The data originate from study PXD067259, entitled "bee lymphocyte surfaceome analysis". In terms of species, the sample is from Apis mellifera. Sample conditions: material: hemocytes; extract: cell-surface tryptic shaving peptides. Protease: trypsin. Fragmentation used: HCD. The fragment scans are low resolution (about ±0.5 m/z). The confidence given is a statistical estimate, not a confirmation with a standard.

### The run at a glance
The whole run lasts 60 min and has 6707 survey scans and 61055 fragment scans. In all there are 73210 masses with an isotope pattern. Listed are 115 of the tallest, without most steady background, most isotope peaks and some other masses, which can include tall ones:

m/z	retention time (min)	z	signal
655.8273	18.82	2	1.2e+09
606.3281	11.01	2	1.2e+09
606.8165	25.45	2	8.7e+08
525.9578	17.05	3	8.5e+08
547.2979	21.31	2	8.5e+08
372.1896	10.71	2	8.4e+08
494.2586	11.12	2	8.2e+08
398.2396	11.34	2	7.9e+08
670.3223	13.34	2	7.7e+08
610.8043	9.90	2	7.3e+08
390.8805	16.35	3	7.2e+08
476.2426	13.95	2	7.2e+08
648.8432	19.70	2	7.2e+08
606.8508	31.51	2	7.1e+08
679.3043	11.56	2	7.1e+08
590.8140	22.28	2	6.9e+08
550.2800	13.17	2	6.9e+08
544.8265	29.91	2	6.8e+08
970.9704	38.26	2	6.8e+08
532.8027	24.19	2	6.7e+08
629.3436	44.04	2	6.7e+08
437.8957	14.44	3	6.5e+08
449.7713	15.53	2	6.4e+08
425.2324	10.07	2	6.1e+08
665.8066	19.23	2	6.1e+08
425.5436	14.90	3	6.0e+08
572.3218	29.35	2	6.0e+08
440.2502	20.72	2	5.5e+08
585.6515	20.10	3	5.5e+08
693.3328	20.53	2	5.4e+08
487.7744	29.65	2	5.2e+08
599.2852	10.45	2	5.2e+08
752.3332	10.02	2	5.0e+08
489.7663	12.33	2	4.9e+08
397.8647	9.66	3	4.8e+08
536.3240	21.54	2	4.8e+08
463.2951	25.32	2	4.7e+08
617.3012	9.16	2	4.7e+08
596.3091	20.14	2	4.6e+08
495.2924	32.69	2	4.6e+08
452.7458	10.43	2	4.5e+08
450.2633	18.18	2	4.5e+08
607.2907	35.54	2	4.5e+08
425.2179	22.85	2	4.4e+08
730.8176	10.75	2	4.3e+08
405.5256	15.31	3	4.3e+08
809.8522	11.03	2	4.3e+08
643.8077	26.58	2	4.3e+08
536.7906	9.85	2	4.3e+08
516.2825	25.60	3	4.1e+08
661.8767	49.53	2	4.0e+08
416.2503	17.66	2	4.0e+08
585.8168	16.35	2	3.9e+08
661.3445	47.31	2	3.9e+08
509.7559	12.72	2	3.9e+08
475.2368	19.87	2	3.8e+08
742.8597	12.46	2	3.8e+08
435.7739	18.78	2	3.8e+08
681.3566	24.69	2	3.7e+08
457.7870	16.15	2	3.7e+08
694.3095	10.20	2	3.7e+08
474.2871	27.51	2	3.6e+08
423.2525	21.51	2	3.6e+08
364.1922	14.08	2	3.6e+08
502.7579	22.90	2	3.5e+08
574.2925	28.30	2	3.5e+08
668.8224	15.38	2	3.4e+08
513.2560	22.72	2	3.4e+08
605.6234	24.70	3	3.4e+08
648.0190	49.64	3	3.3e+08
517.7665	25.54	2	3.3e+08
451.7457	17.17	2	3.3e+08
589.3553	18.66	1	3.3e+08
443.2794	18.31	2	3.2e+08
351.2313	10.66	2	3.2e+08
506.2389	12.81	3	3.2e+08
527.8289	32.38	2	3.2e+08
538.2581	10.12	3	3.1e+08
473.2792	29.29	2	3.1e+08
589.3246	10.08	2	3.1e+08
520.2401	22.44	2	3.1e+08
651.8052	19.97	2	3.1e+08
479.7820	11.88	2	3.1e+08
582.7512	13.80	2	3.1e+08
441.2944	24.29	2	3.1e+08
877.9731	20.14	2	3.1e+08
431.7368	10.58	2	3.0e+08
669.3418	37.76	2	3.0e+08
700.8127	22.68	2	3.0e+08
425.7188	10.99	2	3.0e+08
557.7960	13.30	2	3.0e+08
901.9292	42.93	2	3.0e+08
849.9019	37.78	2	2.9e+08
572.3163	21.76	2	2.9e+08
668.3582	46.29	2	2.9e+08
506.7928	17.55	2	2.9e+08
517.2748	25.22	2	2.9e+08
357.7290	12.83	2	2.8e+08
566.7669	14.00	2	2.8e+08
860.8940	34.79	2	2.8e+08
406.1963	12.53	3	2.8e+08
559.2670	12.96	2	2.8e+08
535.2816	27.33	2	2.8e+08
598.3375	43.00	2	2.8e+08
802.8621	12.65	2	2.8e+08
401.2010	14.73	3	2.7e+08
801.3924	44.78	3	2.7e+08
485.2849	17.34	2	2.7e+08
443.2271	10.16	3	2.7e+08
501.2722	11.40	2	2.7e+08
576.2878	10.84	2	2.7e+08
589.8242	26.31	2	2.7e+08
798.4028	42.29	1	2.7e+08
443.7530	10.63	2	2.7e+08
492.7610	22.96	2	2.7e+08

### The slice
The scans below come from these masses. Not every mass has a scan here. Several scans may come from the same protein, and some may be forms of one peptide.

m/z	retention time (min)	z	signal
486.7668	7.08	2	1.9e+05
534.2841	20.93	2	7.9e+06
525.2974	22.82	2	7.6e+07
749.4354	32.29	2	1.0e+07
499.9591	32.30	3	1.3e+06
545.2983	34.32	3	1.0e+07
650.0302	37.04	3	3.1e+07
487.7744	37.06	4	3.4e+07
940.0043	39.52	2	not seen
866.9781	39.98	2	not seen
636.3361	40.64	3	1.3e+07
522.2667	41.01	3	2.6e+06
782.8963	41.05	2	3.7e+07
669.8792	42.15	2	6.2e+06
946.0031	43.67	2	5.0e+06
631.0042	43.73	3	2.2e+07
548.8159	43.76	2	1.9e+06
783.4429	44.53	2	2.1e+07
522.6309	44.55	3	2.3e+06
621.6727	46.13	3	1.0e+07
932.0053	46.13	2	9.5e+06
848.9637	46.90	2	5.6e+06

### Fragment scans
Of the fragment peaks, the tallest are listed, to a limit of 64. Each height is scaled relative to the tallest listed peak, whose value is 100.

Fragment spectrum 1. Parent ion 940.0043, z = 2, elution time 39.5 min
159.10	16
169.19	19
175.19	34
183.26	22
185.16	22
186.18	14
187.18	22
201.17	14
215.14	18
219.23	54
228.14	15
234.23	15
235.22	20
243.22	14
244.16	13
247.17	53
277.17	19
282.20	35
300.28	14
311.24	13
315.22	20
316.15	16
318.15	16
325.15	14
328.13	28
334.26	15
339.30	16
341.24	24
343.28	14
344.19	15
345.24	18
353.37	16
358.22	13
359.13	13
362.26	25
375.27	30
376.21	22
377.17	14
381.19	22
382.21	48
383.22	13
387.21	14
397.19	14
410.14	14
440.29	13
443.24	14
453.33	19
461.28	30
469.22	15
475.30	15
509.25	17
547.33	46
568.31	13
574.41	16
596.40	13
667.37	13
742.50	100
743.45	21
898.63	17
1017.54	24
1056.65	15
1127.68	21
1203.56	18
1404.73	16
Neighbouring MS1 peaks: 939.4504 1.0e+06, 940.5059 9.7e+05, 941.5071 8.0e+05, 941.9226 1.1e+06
Candidate sequences:
- YAM[+15.9949]VSAIAASGVPALVQSK, probability 99%
Peaks accounted for: 234.23 [y2] | 362.26 [y3] | 461.28 [y4] | 574.41 [y5] | 742.50 [y7] | 898.63 [y9] | 1056.65 [y11] | 1127.68 [y12] | 235.22 [b2] | 382.21 [b3] | 568.31 [b5] | 344.19 [y3-H2O] | 345.24 [y3-NH3] | 453.33 [a4] | 383.22 [b3 13C] | 743.45 [y7 13C]

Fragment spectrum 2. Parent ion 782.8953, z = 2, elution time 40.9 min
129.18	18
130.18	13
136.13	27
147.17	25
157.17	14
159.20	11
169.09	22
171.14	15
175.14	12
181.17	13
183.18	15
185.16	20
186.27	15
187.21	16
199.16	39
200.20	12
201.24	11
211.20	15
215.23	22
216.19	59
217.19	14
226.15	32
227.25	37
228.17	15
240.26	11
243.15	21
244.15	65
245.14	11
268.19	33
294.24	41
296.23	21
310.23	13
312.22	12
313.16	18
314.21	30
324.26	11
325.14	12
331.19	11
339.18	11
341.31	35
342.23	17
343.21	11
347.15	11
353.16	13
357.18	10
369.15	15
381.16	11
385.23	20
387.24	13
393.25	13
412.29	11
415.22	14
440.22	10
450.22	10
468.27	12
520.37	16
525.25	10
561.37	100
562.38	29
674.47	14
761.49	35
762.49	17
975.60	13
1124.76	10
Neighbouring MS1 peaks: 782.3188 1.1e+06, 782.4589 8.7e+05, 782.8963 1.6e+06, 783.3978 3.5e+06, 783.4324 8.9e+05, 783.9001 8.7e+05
Candidate sequences:
- NESSGDTISLPAVFK, probability 99%
Peaks accounted for: 147.17 [y1] | 294.24 [y2] | 393.25 [y3] | 561.37 [y5] | 674.47 [y6] | 761.49 [y7] | 975.60 [y9] | 244.15 [b2] | 331.19 [b3] | 129.18 [y1-H2O] | 226.15 [b2-H2O] | 313.16 [b3-H2O] | 314.21 [b3-NH3] | 216.19 [a2] | 562.38 [y5 13C] | 762.49 [y7 13C]

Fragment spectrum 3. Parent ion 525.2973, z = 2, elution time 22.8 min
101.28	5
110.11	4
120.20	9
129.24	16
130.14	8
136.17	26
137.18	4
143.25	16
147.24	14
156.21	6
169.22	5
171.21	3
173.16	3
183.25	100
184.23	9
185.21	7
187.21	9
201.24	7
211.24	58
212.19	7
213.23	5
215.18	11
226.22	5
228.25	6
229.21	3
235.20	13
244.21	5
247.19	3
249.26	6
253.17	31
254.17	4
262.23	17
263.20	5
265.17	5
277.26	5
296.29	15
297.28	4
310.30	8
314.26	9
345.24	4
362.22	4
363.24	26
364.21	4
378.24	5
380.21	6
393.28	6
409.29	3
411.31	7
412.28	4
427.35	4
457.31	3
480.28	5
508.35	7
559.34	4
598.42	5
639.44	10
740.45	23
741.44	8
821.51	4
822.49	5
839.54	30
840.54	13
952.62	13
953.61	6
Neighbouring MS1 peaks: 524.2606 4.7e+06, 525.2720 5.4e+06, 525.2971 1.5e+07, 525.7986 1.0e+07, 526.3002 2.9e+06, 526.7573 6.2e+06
Candidate sequences:
- PLVTIYTDK, probability 99%
Peaks accounted for: 147.24 [y1] | 262.23 [y2] | 363.24 [y3] | 639.44 [y5] | 740.45 [y6] | 839.54 [y7] | 952.62 [y8] | 211.24 [b2] | 310.30 [b3] | 411.31 [b4] | 129.24 [y1-H2O] | 244.21 [y2-H2O] | 345.24 [y3-H2O] | 508.35 [y4-H2O] | 821.51 [y7-H2O] | 822.49 [y7-NH3] | 393.28 [b4-H2O] | 183.25 [a2] | 136.17 [imm Y] | 364.21 [y3 13C] | 741.44 [y6 13C] | 840.54 [y7 13C] | 953.61 [y8 13C]

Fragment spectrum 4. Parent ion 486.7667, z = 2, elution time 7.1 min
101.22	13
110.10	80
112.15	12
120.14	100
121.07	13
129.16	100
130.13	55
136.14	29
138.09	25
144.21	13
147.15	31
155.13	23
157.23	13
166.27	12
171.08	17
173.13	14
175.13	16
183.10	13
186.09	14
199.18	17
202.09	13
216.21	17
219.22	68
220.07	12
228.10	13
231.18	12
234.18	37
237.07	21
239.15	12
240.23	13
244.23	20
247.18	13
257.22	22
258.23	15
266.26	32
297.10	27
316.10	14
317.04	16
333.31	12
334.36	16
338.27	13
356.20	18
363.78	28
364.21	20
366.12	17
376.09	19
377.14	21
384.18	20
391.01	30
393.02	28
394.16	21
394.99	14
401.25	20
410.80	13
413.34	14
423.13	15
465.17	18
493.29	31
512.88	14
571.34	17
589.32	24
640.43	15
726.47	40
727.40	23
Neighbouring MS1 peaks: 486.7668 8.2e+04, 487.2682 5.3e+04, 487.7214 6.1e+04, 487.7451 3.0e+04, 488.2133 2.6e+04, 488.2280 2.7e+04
Candidate sequences:
- FVHQQVSK, probability 99%
Peaks accounted for: 147.15 [y1] | 234.18 [y2] | 333.31 [y3] | 589.32 [y5] | 726.47 [y6] | 247.18 [b2] | 384.18 [b3] | 640.43 [b5] | 129.16 [y1-H2O] | 366.12 [b3-H2O] | 219.22 [a2] | 356.20 [a3] | 110.10 [imm H] | 727.40 [y6 13C]

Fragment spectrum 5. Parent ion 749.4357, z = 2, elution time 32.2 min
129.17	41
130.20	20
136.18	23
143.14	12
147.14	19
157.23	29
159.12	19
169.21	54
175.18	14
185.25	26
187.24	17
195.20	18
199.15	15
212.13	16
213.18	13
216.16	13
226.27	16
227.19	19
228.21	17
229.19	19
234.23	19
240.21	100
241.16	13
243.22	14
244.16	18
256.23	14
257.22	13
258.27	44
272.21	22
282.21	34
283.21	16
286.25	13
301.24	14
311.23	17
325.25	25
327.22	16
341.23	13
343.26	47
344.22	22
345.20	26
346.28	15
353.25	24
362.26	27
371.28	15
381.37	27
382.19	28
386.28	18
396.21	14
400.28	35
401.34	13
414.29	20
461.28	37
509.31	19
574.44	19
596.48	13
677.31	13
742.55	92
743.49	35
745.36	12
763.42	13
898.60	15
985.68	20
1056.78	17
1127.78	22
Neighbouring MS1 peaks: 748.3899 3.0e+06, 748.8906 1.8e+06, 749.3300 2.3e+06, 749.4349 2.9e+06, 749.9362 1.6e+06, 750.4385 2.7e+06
Relative to scan 1, this peptide measures about 381.14 Da lighter. Recurring here: scan 1's y2, y3, y4, y5, y7, y9, y11 and y12. Moved by the same mass: that scan's b5 to 187.24 (b2 here).
Candidate sequences:
- VSAIAASGVPALVQSK, probability 99%
Peaks accounted for: 147.14 [y1] | 234.23 [y2] | 362.26 [y3] | 461.28 [y4] | 574.44 [y5] | 742.55 [y7] | 898.60 [y9] | 985.68 [y10] | 1056.78 [y11] | 1127.78 [y12] | 187.24 [b2] | 258.27 [b3] | 371.28 [b4] | 129.17 [y1-H2O] | 169.21 [b2-H2O] | 240.21 [b3-H2O] | 353.25 [b4-H2O] | 159.12 [a2] | 343.26 [a4] | 414.29 [a5] | 743.49 [y7 13C]

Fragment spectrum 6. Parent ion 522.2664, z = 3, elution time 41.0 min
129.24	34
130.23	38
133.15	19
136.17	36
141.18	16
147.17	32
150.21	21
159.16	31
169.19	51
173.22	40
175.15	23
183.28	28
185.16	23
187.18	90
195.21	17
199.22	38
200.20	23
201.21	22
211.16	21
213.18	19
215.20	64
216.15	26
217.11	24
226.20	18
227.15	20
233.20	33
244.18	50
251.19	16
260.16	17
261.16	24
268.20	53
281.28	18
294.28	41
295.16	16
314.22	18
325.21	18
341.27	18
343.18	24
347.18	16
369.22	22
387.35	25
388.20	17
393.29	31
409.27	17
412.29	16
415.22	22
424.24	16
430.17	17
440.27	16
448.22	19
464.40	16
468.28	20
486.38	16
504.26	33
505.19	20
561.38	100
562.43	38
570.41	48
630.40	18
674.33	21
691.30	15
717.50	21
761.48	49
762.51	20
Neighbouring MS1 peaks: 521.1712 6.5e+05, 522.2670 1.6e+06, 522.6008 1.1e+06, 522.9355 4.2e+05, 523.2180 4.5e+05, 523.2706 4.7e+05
Same neutral mass as scan 2, in a different charge state and at about the same time. Recurring here: that scan's b2, y1, y2, y3, y5 and y7.
Candidate sequences:
- NESSGDTISLPAVFK, probability 99%
Peaks accounted for: 147.17 [y1] | 294.28 [y2] | 393.29 [y3] | 464.40 [y4] | 561.38 [y5] | 761.48 [y7] | 244.18 [b2] | 691.30 [b7] | 129.24 [y1-H2O] | 227.15 [b2-NH3] | 562.43 [y5 13C] | 762.51 [y7 13C]

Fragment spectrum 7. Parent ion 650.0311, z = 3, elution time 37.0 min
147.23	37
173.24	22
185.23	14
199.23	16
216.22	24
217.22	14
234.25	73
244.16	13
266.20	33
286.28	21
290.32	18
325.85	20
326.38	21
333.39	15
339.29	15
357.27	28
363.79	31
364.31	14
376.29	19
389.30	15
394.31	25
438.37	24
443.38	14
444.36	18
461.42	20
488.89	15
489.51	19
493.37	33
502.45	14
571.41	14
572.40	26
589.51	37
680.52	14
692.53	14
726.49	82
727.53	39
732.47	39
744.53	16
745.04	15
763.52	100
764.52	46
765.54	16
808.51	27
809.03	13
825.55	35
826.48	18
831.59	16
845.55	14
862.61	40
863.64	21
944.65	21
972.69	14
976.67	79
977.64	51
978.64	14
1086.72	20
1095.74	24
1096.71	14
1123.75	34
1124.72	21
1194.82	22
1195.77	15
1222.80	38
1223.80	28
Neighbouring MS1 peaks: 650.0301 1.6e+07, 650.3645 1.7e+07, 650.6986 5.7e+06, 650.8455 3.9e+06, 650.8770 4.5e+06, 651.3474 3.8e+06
Compared with scan 4, the neutral mass is about 975.55 Da heavier. Recurring here: scan 4's y1, y2, y3, y5 and y6. Shifted by that mass: that scan's b2 to 1222.80 (b11 here).
Candidate sequences:
- APIRPDIVNFVHQQVSK, probability 99%
Peaks accounted for: 147.23 [y1] | 234.25 [y2] | 333.39 [y3] | 461.42 [y4] | 589.51 [y5] | 726.49 [y6] | 363.79 [y6^2] | 825.55 [y7] | 972.69 [y8] | 1086.72 [y9] | 438.37 [b4] | 325.85 [b6^2] | 763.52 [b7] | 862.61 [b8] | 976.67 [b9] | 488.89 [b9^2] | 1123.75 [b10] | 1222.80 [b11] | 680.52 [b12^2] | 744.53 [b13^2] | 216.22 [y2-H2O] | 443.38 [y4-H2O] | 444.36 [y4-NH3] | 571.41 [y5-H2O] | 572.40 [y5-NH3 or b15^3] | 808.51 [b14^2 or y7-NH3] | 727.53 [y6 13C] | 764.52 [b7 13C] | 826.48 [y7 13C] | 863.64 [b8 13C] | 977.64 [b9 13C] | 1124.72 [b10 13C] | 1223.80 [b11 13C]

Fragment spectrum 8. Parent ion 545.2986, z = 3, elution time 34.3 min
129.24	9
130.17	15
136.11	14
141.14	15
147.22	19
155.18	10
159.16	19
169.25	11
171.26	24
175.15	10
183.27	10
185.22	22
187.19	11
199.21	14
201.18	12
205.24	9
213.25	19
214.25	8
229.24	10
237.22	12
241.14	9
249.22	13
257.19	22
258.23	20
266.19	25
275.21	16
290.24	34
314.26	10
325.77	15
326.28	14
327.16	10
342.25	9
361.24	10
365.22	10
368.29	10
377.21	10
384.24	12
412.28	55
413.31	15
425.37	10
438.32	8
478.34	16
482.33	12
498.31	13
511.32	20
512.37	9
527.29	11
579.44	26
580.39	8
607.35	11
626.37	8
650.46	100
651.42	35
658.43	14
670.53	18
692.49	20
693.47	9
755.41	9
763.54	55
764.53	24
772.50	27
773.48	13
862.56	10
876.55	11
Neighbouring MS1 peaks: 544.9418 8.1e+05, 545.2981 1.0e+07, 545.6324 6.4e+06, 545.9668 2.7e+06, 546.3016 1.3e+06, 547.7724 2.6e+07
Compared with scan 7, the neutral mass is about 314.20 Da lighter. The peaks in common include that scan's b4, b6^2, b7 and b8. Shifted by that mass: that scan's y4 to 147.22 (y1 here), y5 to 275.21 (y2 here), y6 to 412.28 (y3 here), y7 to 511.32 (y4 here), y8 to 658.43 (y5 here).
Candidate sequences:
- APIRPDIVNFVHQQ, probability 99%
Peaks accounted for: 147.22 [y1] | 275.21 [y2] | 412.28 [y3] | 511.32 [y4] | 658.43 [y5] | 772.50 [y6] | 169.25 [b2] | 438.32 [b4] | 650.46 [b6] | 325.77 [b6^2] | 763.54 [b7] | 862.56 [b8] | 130.17 [y1-NH3] | 257.19 [y2-H2O] | 755.41 [y6-NH3] | 141.14 [a2] | 413.31 [y3 13C] | 512.37 [y4 13C] | 651.42 [b6 13C] | 764.53 [b7 13C] | 773.48 [y6 13C]

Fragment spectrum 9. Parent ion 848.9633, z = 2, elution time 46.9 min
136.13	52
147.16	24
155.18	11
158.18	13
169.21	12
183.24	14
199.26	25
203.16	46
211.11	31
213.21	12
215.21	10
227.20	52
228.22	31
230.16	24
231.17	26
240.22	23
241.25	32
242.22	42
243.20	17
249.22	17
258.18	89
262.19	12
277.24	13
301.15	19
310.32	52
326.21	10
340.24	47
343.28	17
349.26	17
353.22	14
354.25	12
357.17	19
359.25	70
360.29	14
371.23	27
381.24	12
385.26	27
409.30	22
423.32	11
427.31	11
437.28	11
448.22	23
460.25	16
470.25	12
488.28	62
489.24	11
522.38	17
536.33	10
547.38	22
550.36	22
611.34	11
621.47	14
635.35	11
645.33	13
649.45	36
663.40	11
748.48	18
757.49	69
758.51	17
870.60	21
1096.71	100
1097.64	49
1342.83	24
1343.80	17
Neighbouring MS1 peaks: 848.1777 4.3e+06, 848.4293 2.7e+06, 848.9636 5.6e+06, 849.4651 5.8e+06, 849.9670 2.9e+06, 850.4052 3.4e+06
Candidate sequences:
- MVQEIPELPLVVSDK, probability 99%
Peaks accounted for: 147.16 [y1] | 262.19 [y2] | 349.26 [y3] | 448.22 [y4] | 547.38 [y5] | 757.49 [y7] | 870.60 [y8] | 1096.71 [y10] | 231.17 [b2] | 359.25 [b3] | 488.28 [b4] | 213.21 [b2-H2O] | 470.25 [b4-H2O] | 203.16 [a2] | 460.25 [a4] | 360.29 [b3 13C] | 489.24 [b4 13C] | 758.51 [y7 13C] | 1097.64 [y10 13C]

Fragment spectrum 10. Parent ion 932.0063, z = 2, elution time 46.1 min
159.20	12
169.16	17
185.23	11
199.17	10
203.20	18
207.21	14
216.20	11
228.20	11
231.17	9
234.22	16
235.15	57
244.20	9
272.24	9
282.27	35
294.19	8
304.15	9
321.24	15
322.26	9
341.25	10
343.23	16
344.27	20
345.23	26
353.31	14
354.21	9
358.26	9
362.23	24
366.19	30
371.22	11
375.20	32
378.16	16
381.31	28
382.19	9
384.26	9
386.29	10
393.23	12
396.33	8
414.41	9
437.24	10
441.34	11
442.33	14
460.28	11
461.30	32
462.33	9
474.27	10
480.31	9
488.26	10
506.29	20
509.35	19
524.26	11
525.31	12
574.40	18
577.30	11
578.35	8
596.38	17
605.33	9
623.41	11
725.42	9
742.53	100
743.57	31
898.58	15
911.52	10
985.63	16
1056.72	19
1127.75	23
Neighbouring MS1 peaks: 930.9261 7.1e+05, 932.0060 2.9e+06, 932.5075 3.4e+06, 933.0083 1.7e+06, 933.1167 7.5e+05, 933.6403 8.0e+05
Against scan 1, this peptide measures about 16.00 Da lighter. Shared peaks include scan 1's y2, y3, y4, y5, y7, y9, y11 and y12. Shifted by that mass: scan 1's b3 to 366.19.
Candidate sequences:
- YAMVSAIAASGVPALVQSK, probability 99%
Peaks accounted for: 234.22 [y2] | 362.23 [y3] | 461.30 [y4] | 574.40 [y5] | 742.53 [y7] | 898.58 [y9] | 985.63 [y10] | 1056.72 [y11] | 1127.75 [y12] | 235.15 [b2] | 366.19 [b3] | 623.41 [b6] | 216.20 [y2-H2O] | 344.27 [y3-H2O] | 345.23 [y3-NH3] | 725.42 [y7-NH3] | 605.33 [b6-H2O] | 207.21 [a2] | 437.24 [a4] | 524.26 [a5] | 462.33 [y4 13C] | 743.57 [y7 13C]

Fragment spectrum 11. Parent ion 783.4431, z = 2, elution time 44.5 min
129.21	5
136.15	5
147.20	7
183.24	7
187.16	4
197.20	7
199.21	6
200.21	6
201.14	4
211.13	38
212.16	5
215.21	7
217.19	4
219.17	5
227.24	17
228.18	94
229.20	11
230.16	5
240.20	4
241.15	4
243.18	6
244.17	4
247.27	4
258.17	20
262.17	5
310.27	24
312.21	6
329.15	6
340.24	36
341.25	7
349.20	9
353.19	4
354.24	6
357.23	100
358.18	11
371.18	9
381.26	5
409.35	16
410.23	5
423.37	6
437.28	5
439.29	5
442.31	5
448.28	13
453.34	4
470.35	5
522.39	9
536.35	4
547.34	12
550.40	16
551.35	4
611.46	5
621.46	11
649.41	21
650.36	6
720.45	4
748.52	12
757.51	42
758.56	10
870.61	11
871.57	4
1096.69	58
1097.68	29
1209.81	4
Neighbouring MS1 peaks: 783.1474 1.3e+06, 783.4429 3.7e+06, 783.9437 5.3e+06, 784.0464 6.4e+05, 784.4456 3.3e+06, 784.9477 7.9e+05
Against scan 9, this peptide measures about 131.04 Da lighter. The peaks in common include scan 9's y1, y2, y3, y4, y5, y7, y8 and y10. Shifted by that mass: that scan's b3 to 228.18 (b2 here), b4 to 357.23 (b3 here).
Candidate sequences:
- VQEIPELPLVVSDK, probability 99%
Peaks accounted for: 147.20 [y1] | 262.17 [y2] | 349.20 [y3] | 448.28 [y4] | 547.34 [y5] | 757.51 [y7] | 870.61 [y8] | 1096.69 [y10] | 1209.81 [y11] | 228.18 [b2] | 357.23 [b3] | 470.35 [b4] | 129.21 [y1-H2O] | 211.13 [b2-NH3] | 340.24 [b3-NH3] | 453.34 [b4-NH3] | 550.40 [b5-NH3] | 329.15 [a3] | 442.31 [a4] | 358.18 [b3 13C] | 551.35 [b5-NH3 13C] | 758.56 [y7 13C] | 871.57 [y8 13C] | 1097.68 [y10 13C]

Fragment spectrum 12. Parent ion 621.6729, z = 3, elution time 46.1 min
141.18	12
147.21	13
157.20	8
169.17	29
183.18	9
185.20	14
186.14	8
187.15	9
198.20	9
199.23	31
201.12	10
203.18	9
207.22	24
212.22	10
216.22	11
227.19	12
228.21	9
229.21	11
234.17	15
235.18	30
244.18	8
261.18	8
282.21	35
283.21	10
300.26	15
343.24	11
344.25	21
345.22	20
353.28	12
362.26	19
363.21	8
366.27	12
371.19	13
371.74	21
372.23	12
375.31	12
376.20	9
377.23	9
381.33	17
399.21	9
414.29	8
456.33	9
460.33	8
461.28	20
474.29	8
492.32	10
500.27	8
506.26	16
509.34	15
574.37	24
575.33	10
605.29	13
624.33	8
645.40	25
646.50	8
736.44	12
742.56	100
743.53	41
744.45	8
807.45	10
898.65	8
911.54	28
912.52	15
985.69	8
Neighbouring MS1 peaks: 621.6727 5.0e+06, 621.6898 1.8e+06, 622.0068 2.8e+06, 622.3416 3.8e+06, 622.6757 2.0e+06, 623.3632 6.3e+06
Same neutral mass as scan 10, at another charge and at about the same time. Recurring here: that scan's b3, y2, y3, y4, y5, y7, y9 and y10.
Candidate sequences:
- YAMVSAIAASGVPALVQSK, probability 99%
Peaks accounted for: 147.21 [y1] | 234.17 [y2] | 362.26 [y3] | 461.28 [y4] | 574.37 [y5] | 645.40 [y6] | 742.56 [y7] | 371.74 [y7^2] | 898.65 [y9] | 985.69 [y10] | 235.18 [b2] | 366.27 [b3] | 736.44 [b7] | 807.45 [b8] | 216.22 [y2-H2O] | 344.25 [y3-H2O] | 605.29 [b6-H2O] | 474.29 [b10-H2O^2] | 207.22 [a2] | 575.33 [y5 13C] | 646.50 [y6 13C] | 743.53 [y7 13C]

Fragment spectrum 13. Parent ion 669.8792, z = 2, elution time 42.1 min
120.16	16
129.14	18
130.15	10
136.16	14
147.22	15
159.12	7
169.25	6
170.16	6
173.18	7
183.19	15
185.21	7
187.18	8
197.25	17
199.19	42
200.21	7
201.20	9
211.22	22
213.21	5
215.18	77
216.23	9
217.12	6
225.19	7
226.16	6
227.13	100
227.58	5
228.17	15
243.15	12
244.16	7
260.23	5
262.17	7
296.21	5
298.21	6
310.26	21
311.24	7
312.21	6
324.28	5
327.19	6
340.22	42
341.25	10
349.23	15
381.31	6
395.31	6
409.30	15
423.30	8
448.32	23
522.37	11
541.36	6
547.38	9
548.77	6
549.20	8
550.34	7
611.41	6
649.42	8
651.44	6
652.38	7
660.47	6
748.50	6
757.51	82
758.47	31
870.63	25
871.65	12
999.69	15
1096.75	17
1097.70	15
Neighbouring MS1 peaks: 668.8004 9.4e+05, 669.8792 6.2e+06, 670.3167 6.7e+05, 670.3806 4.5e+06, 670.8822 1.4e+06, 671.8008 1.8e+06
Compared with scan 11, this peptide measures about 227.13 Da lighter. Recurring here: scan 11's y1, y2, y3, y4, y5, y7, y8 and y10. Shifted by that mass: that scan's b4 to 243.15 (b2 here).
Candidate sequences:
- EIPELPLVVSDK, probability 99%
Peaks accounted for: 147.22 [y1] | 262.17 [y2] | 349.23 [y3] | 448.32 [y4] | 547.38 [y5] | 660.47 [y6] | 757.51 [y7] | 870.63 [y8] | 999.69 [y9] | 1096.75 [y10] | 243.15 [b2] | 340.22 [b3] | 129.14 [y1-H2O] | 225.19 [b2-H2O] | 215.18 [a2] | 651.44 [a6] | 758.47 [y7 13C] | 871.65 [y8 13C]

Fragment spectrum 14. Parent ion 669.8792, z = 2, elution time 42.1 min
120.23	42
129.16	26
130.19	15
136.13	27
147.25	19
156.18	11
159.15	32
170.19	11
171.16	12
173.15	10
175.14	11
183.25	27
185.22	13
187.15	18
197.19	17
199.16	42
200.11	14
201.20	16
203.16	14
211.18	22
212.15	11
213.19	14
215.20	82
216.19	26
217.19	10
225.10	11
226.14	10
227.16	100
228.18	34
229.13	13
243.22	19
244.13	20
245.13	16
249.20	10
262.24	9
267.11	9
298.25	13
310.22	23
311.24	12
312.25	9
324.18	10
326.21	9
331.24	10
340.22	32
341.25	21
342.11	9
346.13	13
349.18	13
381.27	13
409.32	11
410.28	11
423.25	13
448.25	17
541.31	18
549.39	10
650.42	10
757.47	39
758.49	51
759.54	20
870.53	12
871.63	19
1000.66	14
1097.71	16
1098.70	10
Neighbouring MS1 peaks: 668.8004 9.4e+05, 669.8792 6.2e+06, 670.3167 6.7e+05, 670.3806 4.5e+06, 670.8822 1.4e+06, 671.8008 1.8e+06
Same precursor as scan 13 and at about the same time. Recurring here: that scan's b2, b3, y1, y2, y3, y4, y7 and y8.
Candidate sequences:
- EIPELPLVVSDK, probability 99%
Peaks accounted for: 147.25 [y1] | 262.24 [y2] | 349.18 [y3] | 448.25 [y4] | 757.47 [y7] | 870.53 [y8] | 243.22 [b2] | 340.22 [b3] | 129.16 [y1-H2O] | 244.13 [y2-H2O] | 225.10 [b2-H2O] | 215.20 [a2]

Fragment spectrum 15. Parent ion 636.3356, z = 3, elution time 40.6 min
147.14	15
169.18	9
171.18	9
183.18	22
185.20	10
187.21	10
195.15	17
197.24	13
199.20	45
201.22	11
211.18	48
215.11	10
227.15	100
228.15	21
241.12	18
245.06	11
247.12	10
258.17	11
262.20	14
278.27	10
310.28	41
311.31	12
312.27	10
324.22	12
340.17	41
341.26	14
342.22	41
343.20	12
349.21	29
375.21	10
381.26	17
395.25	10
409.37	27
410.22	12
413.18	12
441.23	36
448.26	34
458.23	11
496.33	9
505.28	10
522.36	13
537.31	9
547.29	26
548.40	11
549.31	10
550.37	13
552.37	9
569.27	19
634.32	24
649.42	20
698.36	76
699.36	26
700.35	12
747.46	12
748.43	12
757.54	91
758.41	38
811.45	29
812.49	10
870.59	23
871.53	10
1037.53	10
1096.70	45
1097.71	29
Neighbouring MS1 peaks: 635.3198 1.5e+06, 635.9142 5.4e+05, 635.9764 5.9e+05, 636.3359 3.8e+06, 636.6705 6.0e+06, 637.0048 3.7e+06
Compared with scan 9, the neutral mass is about 210.07 Da heavier. Recurring here: scan 9's y1, y2, y3, y4, y5, y7, y8 and y10. Moved by the same mass: that scan's b2 to 441.23 (b4 here), b3 to 569.27 (b5 here), b4 to 698.36 (b6 here).
Candidate sequences:
- GHM[+15.9949]VQEIPELPLVVSDK, probability 98%
Peaks accounted for: 147.14 [y1] | 262.20 [y2] | 349.21 [y3] | 448.26 [y4] | 547.29 [y5] | 757.54 [y7] | 870.59 [y8] | 1096.70 [y10] | 195.15 [b2] | 342.22 [b3] | 441.23 [b4] | 569.27 [b5] | 698.36 [b6] | 811.45 [b7] | 1037.53 [b9] | 548.40 [y5 13C] | 699.36 [b6 13C] | 758.41 [y7 13C] | 812.49 [b7 13C] | 871.53 [y8 13C] | 1097.71 [y10 13C]

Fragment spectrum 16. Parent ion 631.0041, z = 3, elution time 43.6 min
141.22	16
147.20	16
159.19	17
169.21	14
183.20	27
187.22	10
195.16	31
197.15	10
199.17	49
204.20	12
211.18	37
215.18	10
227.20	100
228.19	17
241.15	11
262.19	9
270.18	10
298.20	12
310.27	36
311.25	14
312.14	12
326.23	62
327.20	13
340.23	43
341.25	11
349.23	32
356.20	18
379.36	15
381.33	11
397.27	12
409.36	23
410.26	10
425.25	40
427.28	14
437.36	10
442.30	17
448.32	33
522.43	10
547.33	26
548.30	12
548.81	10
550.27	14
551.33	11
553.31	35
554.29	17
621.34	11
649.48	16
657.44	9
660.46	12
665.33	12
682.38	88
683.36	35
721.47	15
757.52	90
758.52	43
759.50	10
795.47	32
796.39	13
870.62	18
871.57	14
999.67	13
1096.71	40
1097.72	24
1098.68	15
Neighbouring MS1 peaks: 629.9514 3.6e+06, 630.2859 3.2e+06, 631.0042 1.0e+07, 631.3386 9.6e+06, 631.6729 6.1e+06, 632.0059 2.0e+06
Compared with scan 15, the neutral mass is about 15.99 Da lighter. Recurring here: that scan's y1, y2, y3, y4, y5, y7, y8 and y10. Shifted by that mass: scan 15's b3 to 326.23, b4 to 425.25, b5 to 553.31, b6 to 682.38, b7 to 795.47.
Candidate sequences:
- GHMVQEIPELPLVVSDK, probability 99%
Peaks accounted for: 147.20 [y1] | 262.19 [y2] | 349.23 [y3] | 448.32 [y4] | 547.33 [y5] | 660.46 [y6] | 757.52 [y7] | 379.36 [y7^2] | 870.62 [y8] | 999.67 [y9] | 1096.71 [y10] | 548.81 [y10^2] | 195.16 [b2] | 326.23 [b3] | 425.25 [b4] | 553.31 [b5] | 682.38 [b6] | 795.47 [b7] | 665.33 [b6-NH3] | 298.20 [a3] | 397.27 [a4] | 548.30 [y5 13C] | 554.29 [b5 13C] | 683.36 [b6 13C] | 758.52 [y7 13C] | 796.39 [b7 13C] | 1097.72 [y10 13C]

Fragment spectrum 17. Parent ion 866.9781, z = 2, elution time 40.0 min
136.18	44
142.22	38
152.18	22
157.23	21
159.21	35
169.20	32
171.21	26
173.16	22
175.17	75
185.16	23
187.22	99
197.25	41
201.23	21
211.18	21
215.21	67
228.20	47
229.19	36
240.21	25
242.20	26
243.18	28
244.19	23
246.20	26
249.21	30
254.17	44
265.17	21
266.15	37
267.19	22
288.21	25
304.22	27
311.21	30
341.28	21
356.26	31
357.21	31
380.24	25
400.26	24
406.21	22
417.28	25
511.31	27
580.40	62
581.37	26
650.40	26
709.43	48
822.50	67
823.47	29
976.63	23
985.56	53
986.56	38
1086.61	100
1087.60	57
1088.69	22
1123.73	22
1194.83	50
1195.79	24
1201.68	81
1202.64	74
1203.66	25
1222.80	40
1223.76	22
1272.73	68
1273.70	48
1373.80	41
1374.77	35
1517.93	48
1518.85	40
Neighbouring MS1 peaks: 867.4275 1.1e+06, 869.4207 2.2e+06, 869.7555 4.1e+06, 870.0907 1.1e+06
Relative to scan 8, the neutral mass is about 99.07 Da heavier. Recurring here: that scan's b2 and b6. Shifted by that mass: that scan's y1 to 246.20 (y2 here), y3 to 511.31 (y4 here).
Candidate sequences:
- APIRPDIVNFVHQQV, probability 80%
Peaks accounted for: 246.20 [y2] | 511.31 [y4] | 169.20 [b2] | 650.40 [b6] | 976.63 [b9] | 1123.73 [b10] | 1222.80 [b11] | 228.20 [y2-H2O] | 356.26 [y3-H2O] | 254.17 [a3] | 1223.76 [b11 13C]

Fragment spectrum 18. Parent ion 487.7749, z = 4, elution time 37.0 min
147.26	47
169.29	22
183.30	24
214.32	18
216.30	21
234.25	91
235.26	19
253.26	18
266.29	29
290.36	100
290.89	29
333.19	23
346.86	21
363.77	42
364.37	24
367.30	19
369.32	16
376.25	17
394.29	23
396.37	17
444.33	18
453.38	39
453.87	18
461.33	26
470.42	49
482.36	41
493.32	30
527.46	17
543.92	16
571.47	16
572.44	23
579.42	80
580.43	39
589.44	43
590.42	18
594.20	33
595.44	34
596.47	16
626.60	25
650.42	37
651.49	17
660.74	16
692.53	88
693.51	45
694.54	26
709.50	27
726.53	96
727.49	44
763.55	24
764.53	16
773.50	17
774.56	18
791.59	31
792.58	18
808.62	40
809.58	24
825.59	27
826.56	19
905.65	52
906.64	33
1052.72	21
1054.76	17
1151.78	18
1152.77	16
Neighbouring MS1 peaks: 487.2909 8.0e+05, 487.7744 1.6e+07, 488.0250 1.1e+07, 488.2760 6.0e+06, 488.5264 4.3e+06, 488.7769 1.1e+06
The same neutral mass as scan 7, at another charge and at about the same time. Shared peaks include scan 7's y1, y2, y3, y4, y5, y6, y6^2 and y7.
Candidate sequences:
- APIRPDIVNFVHQQVSK, probability 99%
Peaks accounted for: 147.26 [y1] | 234.25 [y2] | 333.19 [y3] | 461.33 [y4] | 589.44 [y5] | 726.53 [y6] | 363.77 [y6^2] | 825.59 [y7] | 543.92 [y9^2] | 594.20 [y15^3] | 626.60 [y16^3] | 169.29 [b2] | 650.42 [b6] | 763.55 [b7] | 808.62 [b14^2] | 444.33 [y4-NH3] | 571.47 [y5-H2O] | 709.50 [y6-NH3] | 572.44 [y5-NH3 or b15^3] | 590.42 [y5 13C] | 651.49 [b6 13C] | 727.49 [y6 13C] | 826.56 [y7 13C]

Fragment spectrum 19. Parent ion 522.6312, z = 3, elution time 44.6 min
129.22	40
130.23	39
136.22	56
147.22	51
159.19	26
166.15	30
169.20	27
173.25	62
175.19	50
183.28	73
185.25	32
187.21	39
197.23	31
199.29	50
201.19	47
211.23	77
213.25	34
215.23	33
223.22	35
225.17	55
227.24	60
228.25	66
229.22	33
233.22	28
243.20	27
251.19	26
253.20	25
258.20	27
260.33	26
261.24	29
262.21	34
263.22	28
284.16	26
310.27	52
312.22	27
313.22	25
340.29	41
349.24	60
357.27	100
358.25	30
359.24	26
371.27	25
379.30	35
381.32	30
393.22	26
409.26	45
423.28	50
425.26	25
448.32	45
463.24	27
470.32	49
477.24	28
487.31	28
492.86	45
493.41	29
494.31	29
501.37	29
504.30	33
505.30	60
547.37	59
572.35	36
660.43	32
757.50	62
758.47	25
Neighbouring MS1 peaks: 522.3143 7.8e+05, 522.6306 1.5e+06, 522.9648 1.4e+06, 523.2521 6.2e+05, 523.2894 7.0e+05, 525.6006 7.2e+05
Same neutral mass as scan 11, in a different charge state and at about the same time. The peaks in common include scan 11's b3, b4, y1, y2, y3, y4, y5 and y7.
Candidate sequences:
- VQEIPELPLVVSDK, probability 99%
Peaks accounted for: 147.22 [y1] | 262.21 [y2] | 349.24 [y3] | 448.32 [y4] | 547.37 [y5] | 660.43 [y6] | 757.50 [y7] | 379.30 [y7^2] | 228.25 [b2] | 357.27 [b3] | 470.32 [b4] | 501.37 [b9-H2O^2] | 358.25 [b3 13C] | 758.47 [y7 13C]

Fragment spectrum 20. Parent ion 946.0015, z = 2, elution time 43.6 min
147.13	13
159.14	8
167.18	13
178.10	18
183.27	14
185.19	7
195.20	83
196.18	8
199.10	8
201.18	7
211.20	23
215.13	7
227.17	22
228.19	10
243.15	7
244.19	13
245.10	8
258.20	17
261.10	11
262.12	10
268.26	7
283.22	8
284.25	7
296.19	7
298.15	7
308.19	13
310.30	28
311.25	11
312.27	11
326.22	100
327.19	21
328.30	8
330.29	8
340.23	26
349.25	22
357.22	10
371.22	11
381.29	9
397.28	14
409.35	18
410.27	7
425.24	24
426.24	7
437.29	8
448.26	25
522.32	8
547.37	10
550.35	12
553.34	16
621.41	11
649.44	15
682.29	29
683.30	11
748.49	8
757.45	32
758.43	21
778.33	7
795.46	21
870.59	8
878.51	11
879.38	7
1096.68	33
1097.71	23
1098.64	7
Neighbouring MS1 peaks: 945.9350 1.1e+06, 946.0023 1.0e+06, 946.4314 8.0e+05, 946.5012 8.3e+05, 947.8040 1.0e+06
The same neutral mass as scan 16, at another charge and at about the same time. Recurring here: scan 16's b7, y1, y3, y4, y5, y7, y8 and y10.
Candidate sequences:
- GHMVQEIPELPLVVSDK, probability 99%
Peaks accounted for: 147.13 [y1] | 349.25 [y3] | 448.26 [y4] | 547.37 [y5] | 757.45 [y7] | 870.59 [y8] | 1096.68 [y10] | 195.20 [b2] | 326.22 [b3] | 425.24 [b4] | 553.34 [b5] | 682.29 [b6] | 795.46 [b7] | 244.19 [y2-H2O] | 308.19 [b3-H2O] | 778.33 [b7-NH3] | 167.18 [a2] | 298.15 [a3] | 397.28 [a4] | 426.24 [b4 13C] | 683.30 [b6 13C] | 1097.71 [y10 13C]

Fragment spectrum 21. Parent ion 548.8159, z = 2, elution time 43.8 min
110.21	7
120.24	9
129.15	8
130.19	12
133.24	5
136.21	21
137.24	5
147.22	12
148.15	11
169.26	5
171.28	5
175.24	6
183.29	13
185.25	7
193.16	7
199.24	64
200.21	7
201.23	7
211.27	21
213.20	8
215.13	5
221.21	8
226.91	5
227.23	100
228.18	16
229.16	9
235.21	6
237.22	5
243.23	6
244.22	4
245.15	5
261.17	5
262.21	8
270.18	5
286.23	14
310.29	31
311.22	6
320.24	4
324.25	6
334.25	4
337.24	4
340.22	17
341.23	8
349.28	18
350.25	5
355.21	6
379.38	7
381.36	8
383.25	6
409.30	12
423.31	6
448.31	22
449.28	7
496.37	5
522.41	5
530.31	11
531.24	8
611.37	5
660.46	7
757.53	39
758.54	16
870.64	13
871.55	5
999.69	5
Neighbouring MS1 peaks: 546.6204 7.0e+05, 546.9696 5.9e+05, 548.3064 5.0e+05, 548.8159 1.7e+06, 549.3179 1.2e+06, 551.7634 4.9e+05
Relative to scan 13, the neutral mass is about 242.13 Da lighter. The peaks in common include scan 13's y1, y2, y3, y4, y6, y7, y8 and y9.
Candidate sequences:
- PELPLVVSDK, probability 99%
Peaks accounted for: 147.22 [y1] | 262.21 [y2] | 349.28 [y3] | 448.31 [y4] | 660.46 [y6] | 757.53 [y7] | 379.38 [y7^2] | 870.64 [y8] | 999.69 [y9] | 227.23 [b2] | 340.22 [b3] | 129.15 [y1-H2O] | 130.19 [y1-NH3] | 245.15 [y2-NH3] | 530.31 [y5-NH3] | 199.24 [a2] | 409.30 [a4] | 522.41 [a5] | 350.25 [y3 13C] | 449.28 [y4 13C] | 758.54 [y7 13C] | 871.55 [y8 13C]

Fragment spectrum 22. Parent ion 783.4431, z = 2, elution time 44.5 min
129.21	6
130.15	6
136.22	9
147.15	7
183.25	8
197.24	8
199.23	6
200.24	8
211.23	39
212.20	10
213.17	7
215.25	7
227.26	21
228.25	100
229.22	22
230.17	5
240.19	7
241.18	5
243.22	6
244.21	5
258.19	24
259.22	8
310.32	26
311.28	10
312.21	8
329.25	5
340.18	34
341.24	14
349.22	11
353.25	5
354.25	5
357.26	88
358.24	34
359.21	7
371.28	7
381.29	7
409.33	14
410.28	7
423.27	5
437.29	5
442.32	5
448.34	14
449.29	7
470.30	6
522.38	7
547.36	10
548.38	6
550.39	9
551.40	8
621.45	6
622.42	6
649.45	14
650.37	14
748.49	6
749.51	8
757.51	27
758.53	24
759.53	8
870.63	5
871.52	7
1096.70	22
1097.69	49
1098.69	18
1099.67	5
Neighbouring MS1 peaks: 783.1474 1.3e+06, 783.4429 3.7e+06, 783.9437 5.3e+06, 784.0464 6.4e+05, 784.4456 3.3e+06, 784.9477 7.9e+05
Same precursor as scan 11 and at about the same time. Shared peaks include scan 11's b4, y1, y3, y4, y5, y7, y8 and y10.
Candidate sequences:
- VQEIPELPLVVSDK, probability 99%
Peaks accounted for: 147.15 [y1] | 349.22 [y3] | 448.34 [y4] | 547.36 [y5] | 757.51 [y7] | 870.63 [y8] | 1096.70 [y10] | 228.25 [b2] | 357.26 [b3] | 470.30 [b4] | 129.21 [y1-H2O] | 211.23 [b2-NH3] | 340.18 [b3-NH3] | 550.39 [b5-NH3] | 200.24 [a2] | 329.25 [a3] | 442.32 [a4]

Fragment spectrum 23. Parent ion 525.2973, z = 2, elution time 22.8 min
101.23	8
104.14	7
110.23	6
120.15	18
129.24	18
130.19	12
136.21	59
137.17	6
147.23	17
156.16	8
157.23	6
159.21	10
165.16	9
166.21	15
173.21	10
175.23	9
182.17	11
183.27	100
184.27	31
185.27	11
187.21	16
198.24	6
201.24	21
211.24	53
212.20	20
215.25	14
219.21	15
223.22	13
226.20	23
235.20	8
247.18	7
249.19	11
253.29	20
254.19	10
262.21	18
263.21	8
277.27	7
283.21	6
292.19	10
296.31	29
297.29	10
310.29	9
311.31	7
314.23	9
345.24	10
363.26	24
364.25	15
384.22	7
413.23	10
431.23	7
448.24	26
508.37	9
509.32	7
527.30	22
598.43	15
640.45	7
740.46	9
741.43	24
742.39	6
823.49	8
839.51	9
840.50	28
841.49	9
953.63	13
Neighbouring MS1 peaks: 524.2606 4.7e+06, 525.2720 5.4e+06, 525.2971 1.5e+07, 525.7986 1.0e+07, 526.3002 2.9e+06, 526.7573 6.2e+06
Same precursor as scan 3 and at about the same time. Shared peaks include that scan's b2, b3, y1, y2, y3, y6 and y7.
Candidate sequences:
- PLVTIYTDK, probability 99%
Peaks accounted for: 147.23 [y1] | 262.21 [y2] | 363.26 [y3] | 740.46 [y6] | 839.51 [y7] | 211.24 [b2] | 310.29 [b3] | 129.24 [y1-H2O] | 345.24 [y3-H2O] | 292.19 [b3-H2O] | 183.27 [a2] | 136.21 [imm Y]

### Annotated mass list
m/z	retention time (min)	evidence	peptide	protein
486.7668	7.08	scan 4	FVHQQVSK	60S ribosomal protein L4 (A0A7M7MUI0)
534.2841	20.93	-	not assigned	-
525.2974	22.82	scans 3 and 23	PLVTIYTDK	60S ribosomal protein L4 (A0A7M7MUI0)
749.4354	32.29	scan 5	VSAIAASGVPALVQSK	60S ribosomal protein L4 (A0A7M7MUI0)
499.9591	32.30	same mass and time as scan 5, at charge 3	VSAIAASGVPALVQSK	60S ribosomal protein L4 (A0A7M7MUI0)
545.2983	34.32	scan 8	APIRPDIVNFVHQQ	60S ribosomal protein L4 (A0A7M7MUI0)
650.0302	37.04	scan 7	APIRPDIVNFVHQQVSK	60S ribosomal protein L4 (A0A7M7MUI0)
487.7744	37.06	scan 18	APIRPDIVNFVHQQVSK	60S ribosomal protein L4 (A0A7M7MUI0)
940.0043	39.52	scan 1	YAM[+15.9949]VSAIAASGVPALVQSK	60S ribosomal protein L4 (A0A7M7MUI0)
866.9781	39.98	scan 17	APIRPDIVNFVHQQV (uncertain)	60S ribosomal protein L4 (A0A7M7MUI0), if the peptide is right
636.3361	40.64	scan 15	GHM[+15.9949]VQEIPELPLVVSDK	60S ribosomal protein L4 (A0A7M7MUI0)
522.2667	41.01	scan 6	NESSGDTISLPAVFK	60S ribosomal protein L4 (A0A7M7MUI0)
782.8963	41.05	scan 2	NESSGDTISLPAVFK	60S ribosomal protein L4 (A0A7M7MUI0)
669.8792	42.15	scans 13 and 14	EIPELPLVVSDK	60S ribosomal protein L4 (A0A7M7MUI0)
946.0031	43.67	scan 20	GHMVQEIPELPLVVSDK	60S ribosomal protein L4 (A0A7M7MUI0)
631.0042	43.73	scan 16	GHMVQEIPELPLVVSDK	60S ribosomal protein L4 (A0A7M7MUI0)
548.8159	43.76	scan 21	PELPLVVSDK	60S ribosomal protein L4 (A0A7M7MUI0)
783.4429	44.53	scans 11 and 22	VQEIPELPLVVSDK	60S ribosomal protein L4 (A0A7M7MUI0)
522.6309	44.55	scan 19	VQEIPELPLVVSDK	60S ribosomal protein L4 (A0A7M7MUI0)
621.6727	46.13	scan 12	YAMVSAIAASGVPALVQSK	60S ribosomal protein L4 (A0A7M7MUI0)
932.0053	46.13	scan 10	YAMVSAIAASGVPALVQSK	60S ribosomal protein L4 (A0A7M7MUI0)
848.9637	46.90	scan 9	MVQEIPELPLVVSDK	60S ribosomal protein L4 (A0A7M7MUI0)

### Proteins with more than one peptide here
- Scans 1, 2, 3, 4, 5, 6, 7, 8, 9, 10, 11, 12, 13, 14, 15, 16, 18, 19, 20, 21, 22 and 23: 12 peptides of 60S ribosomal protein L4 (LOC408526, A0A7M7MUI0). These scans cover residues 8-48 and 124-159 of its 429 residues. Scan 17 may belong here too.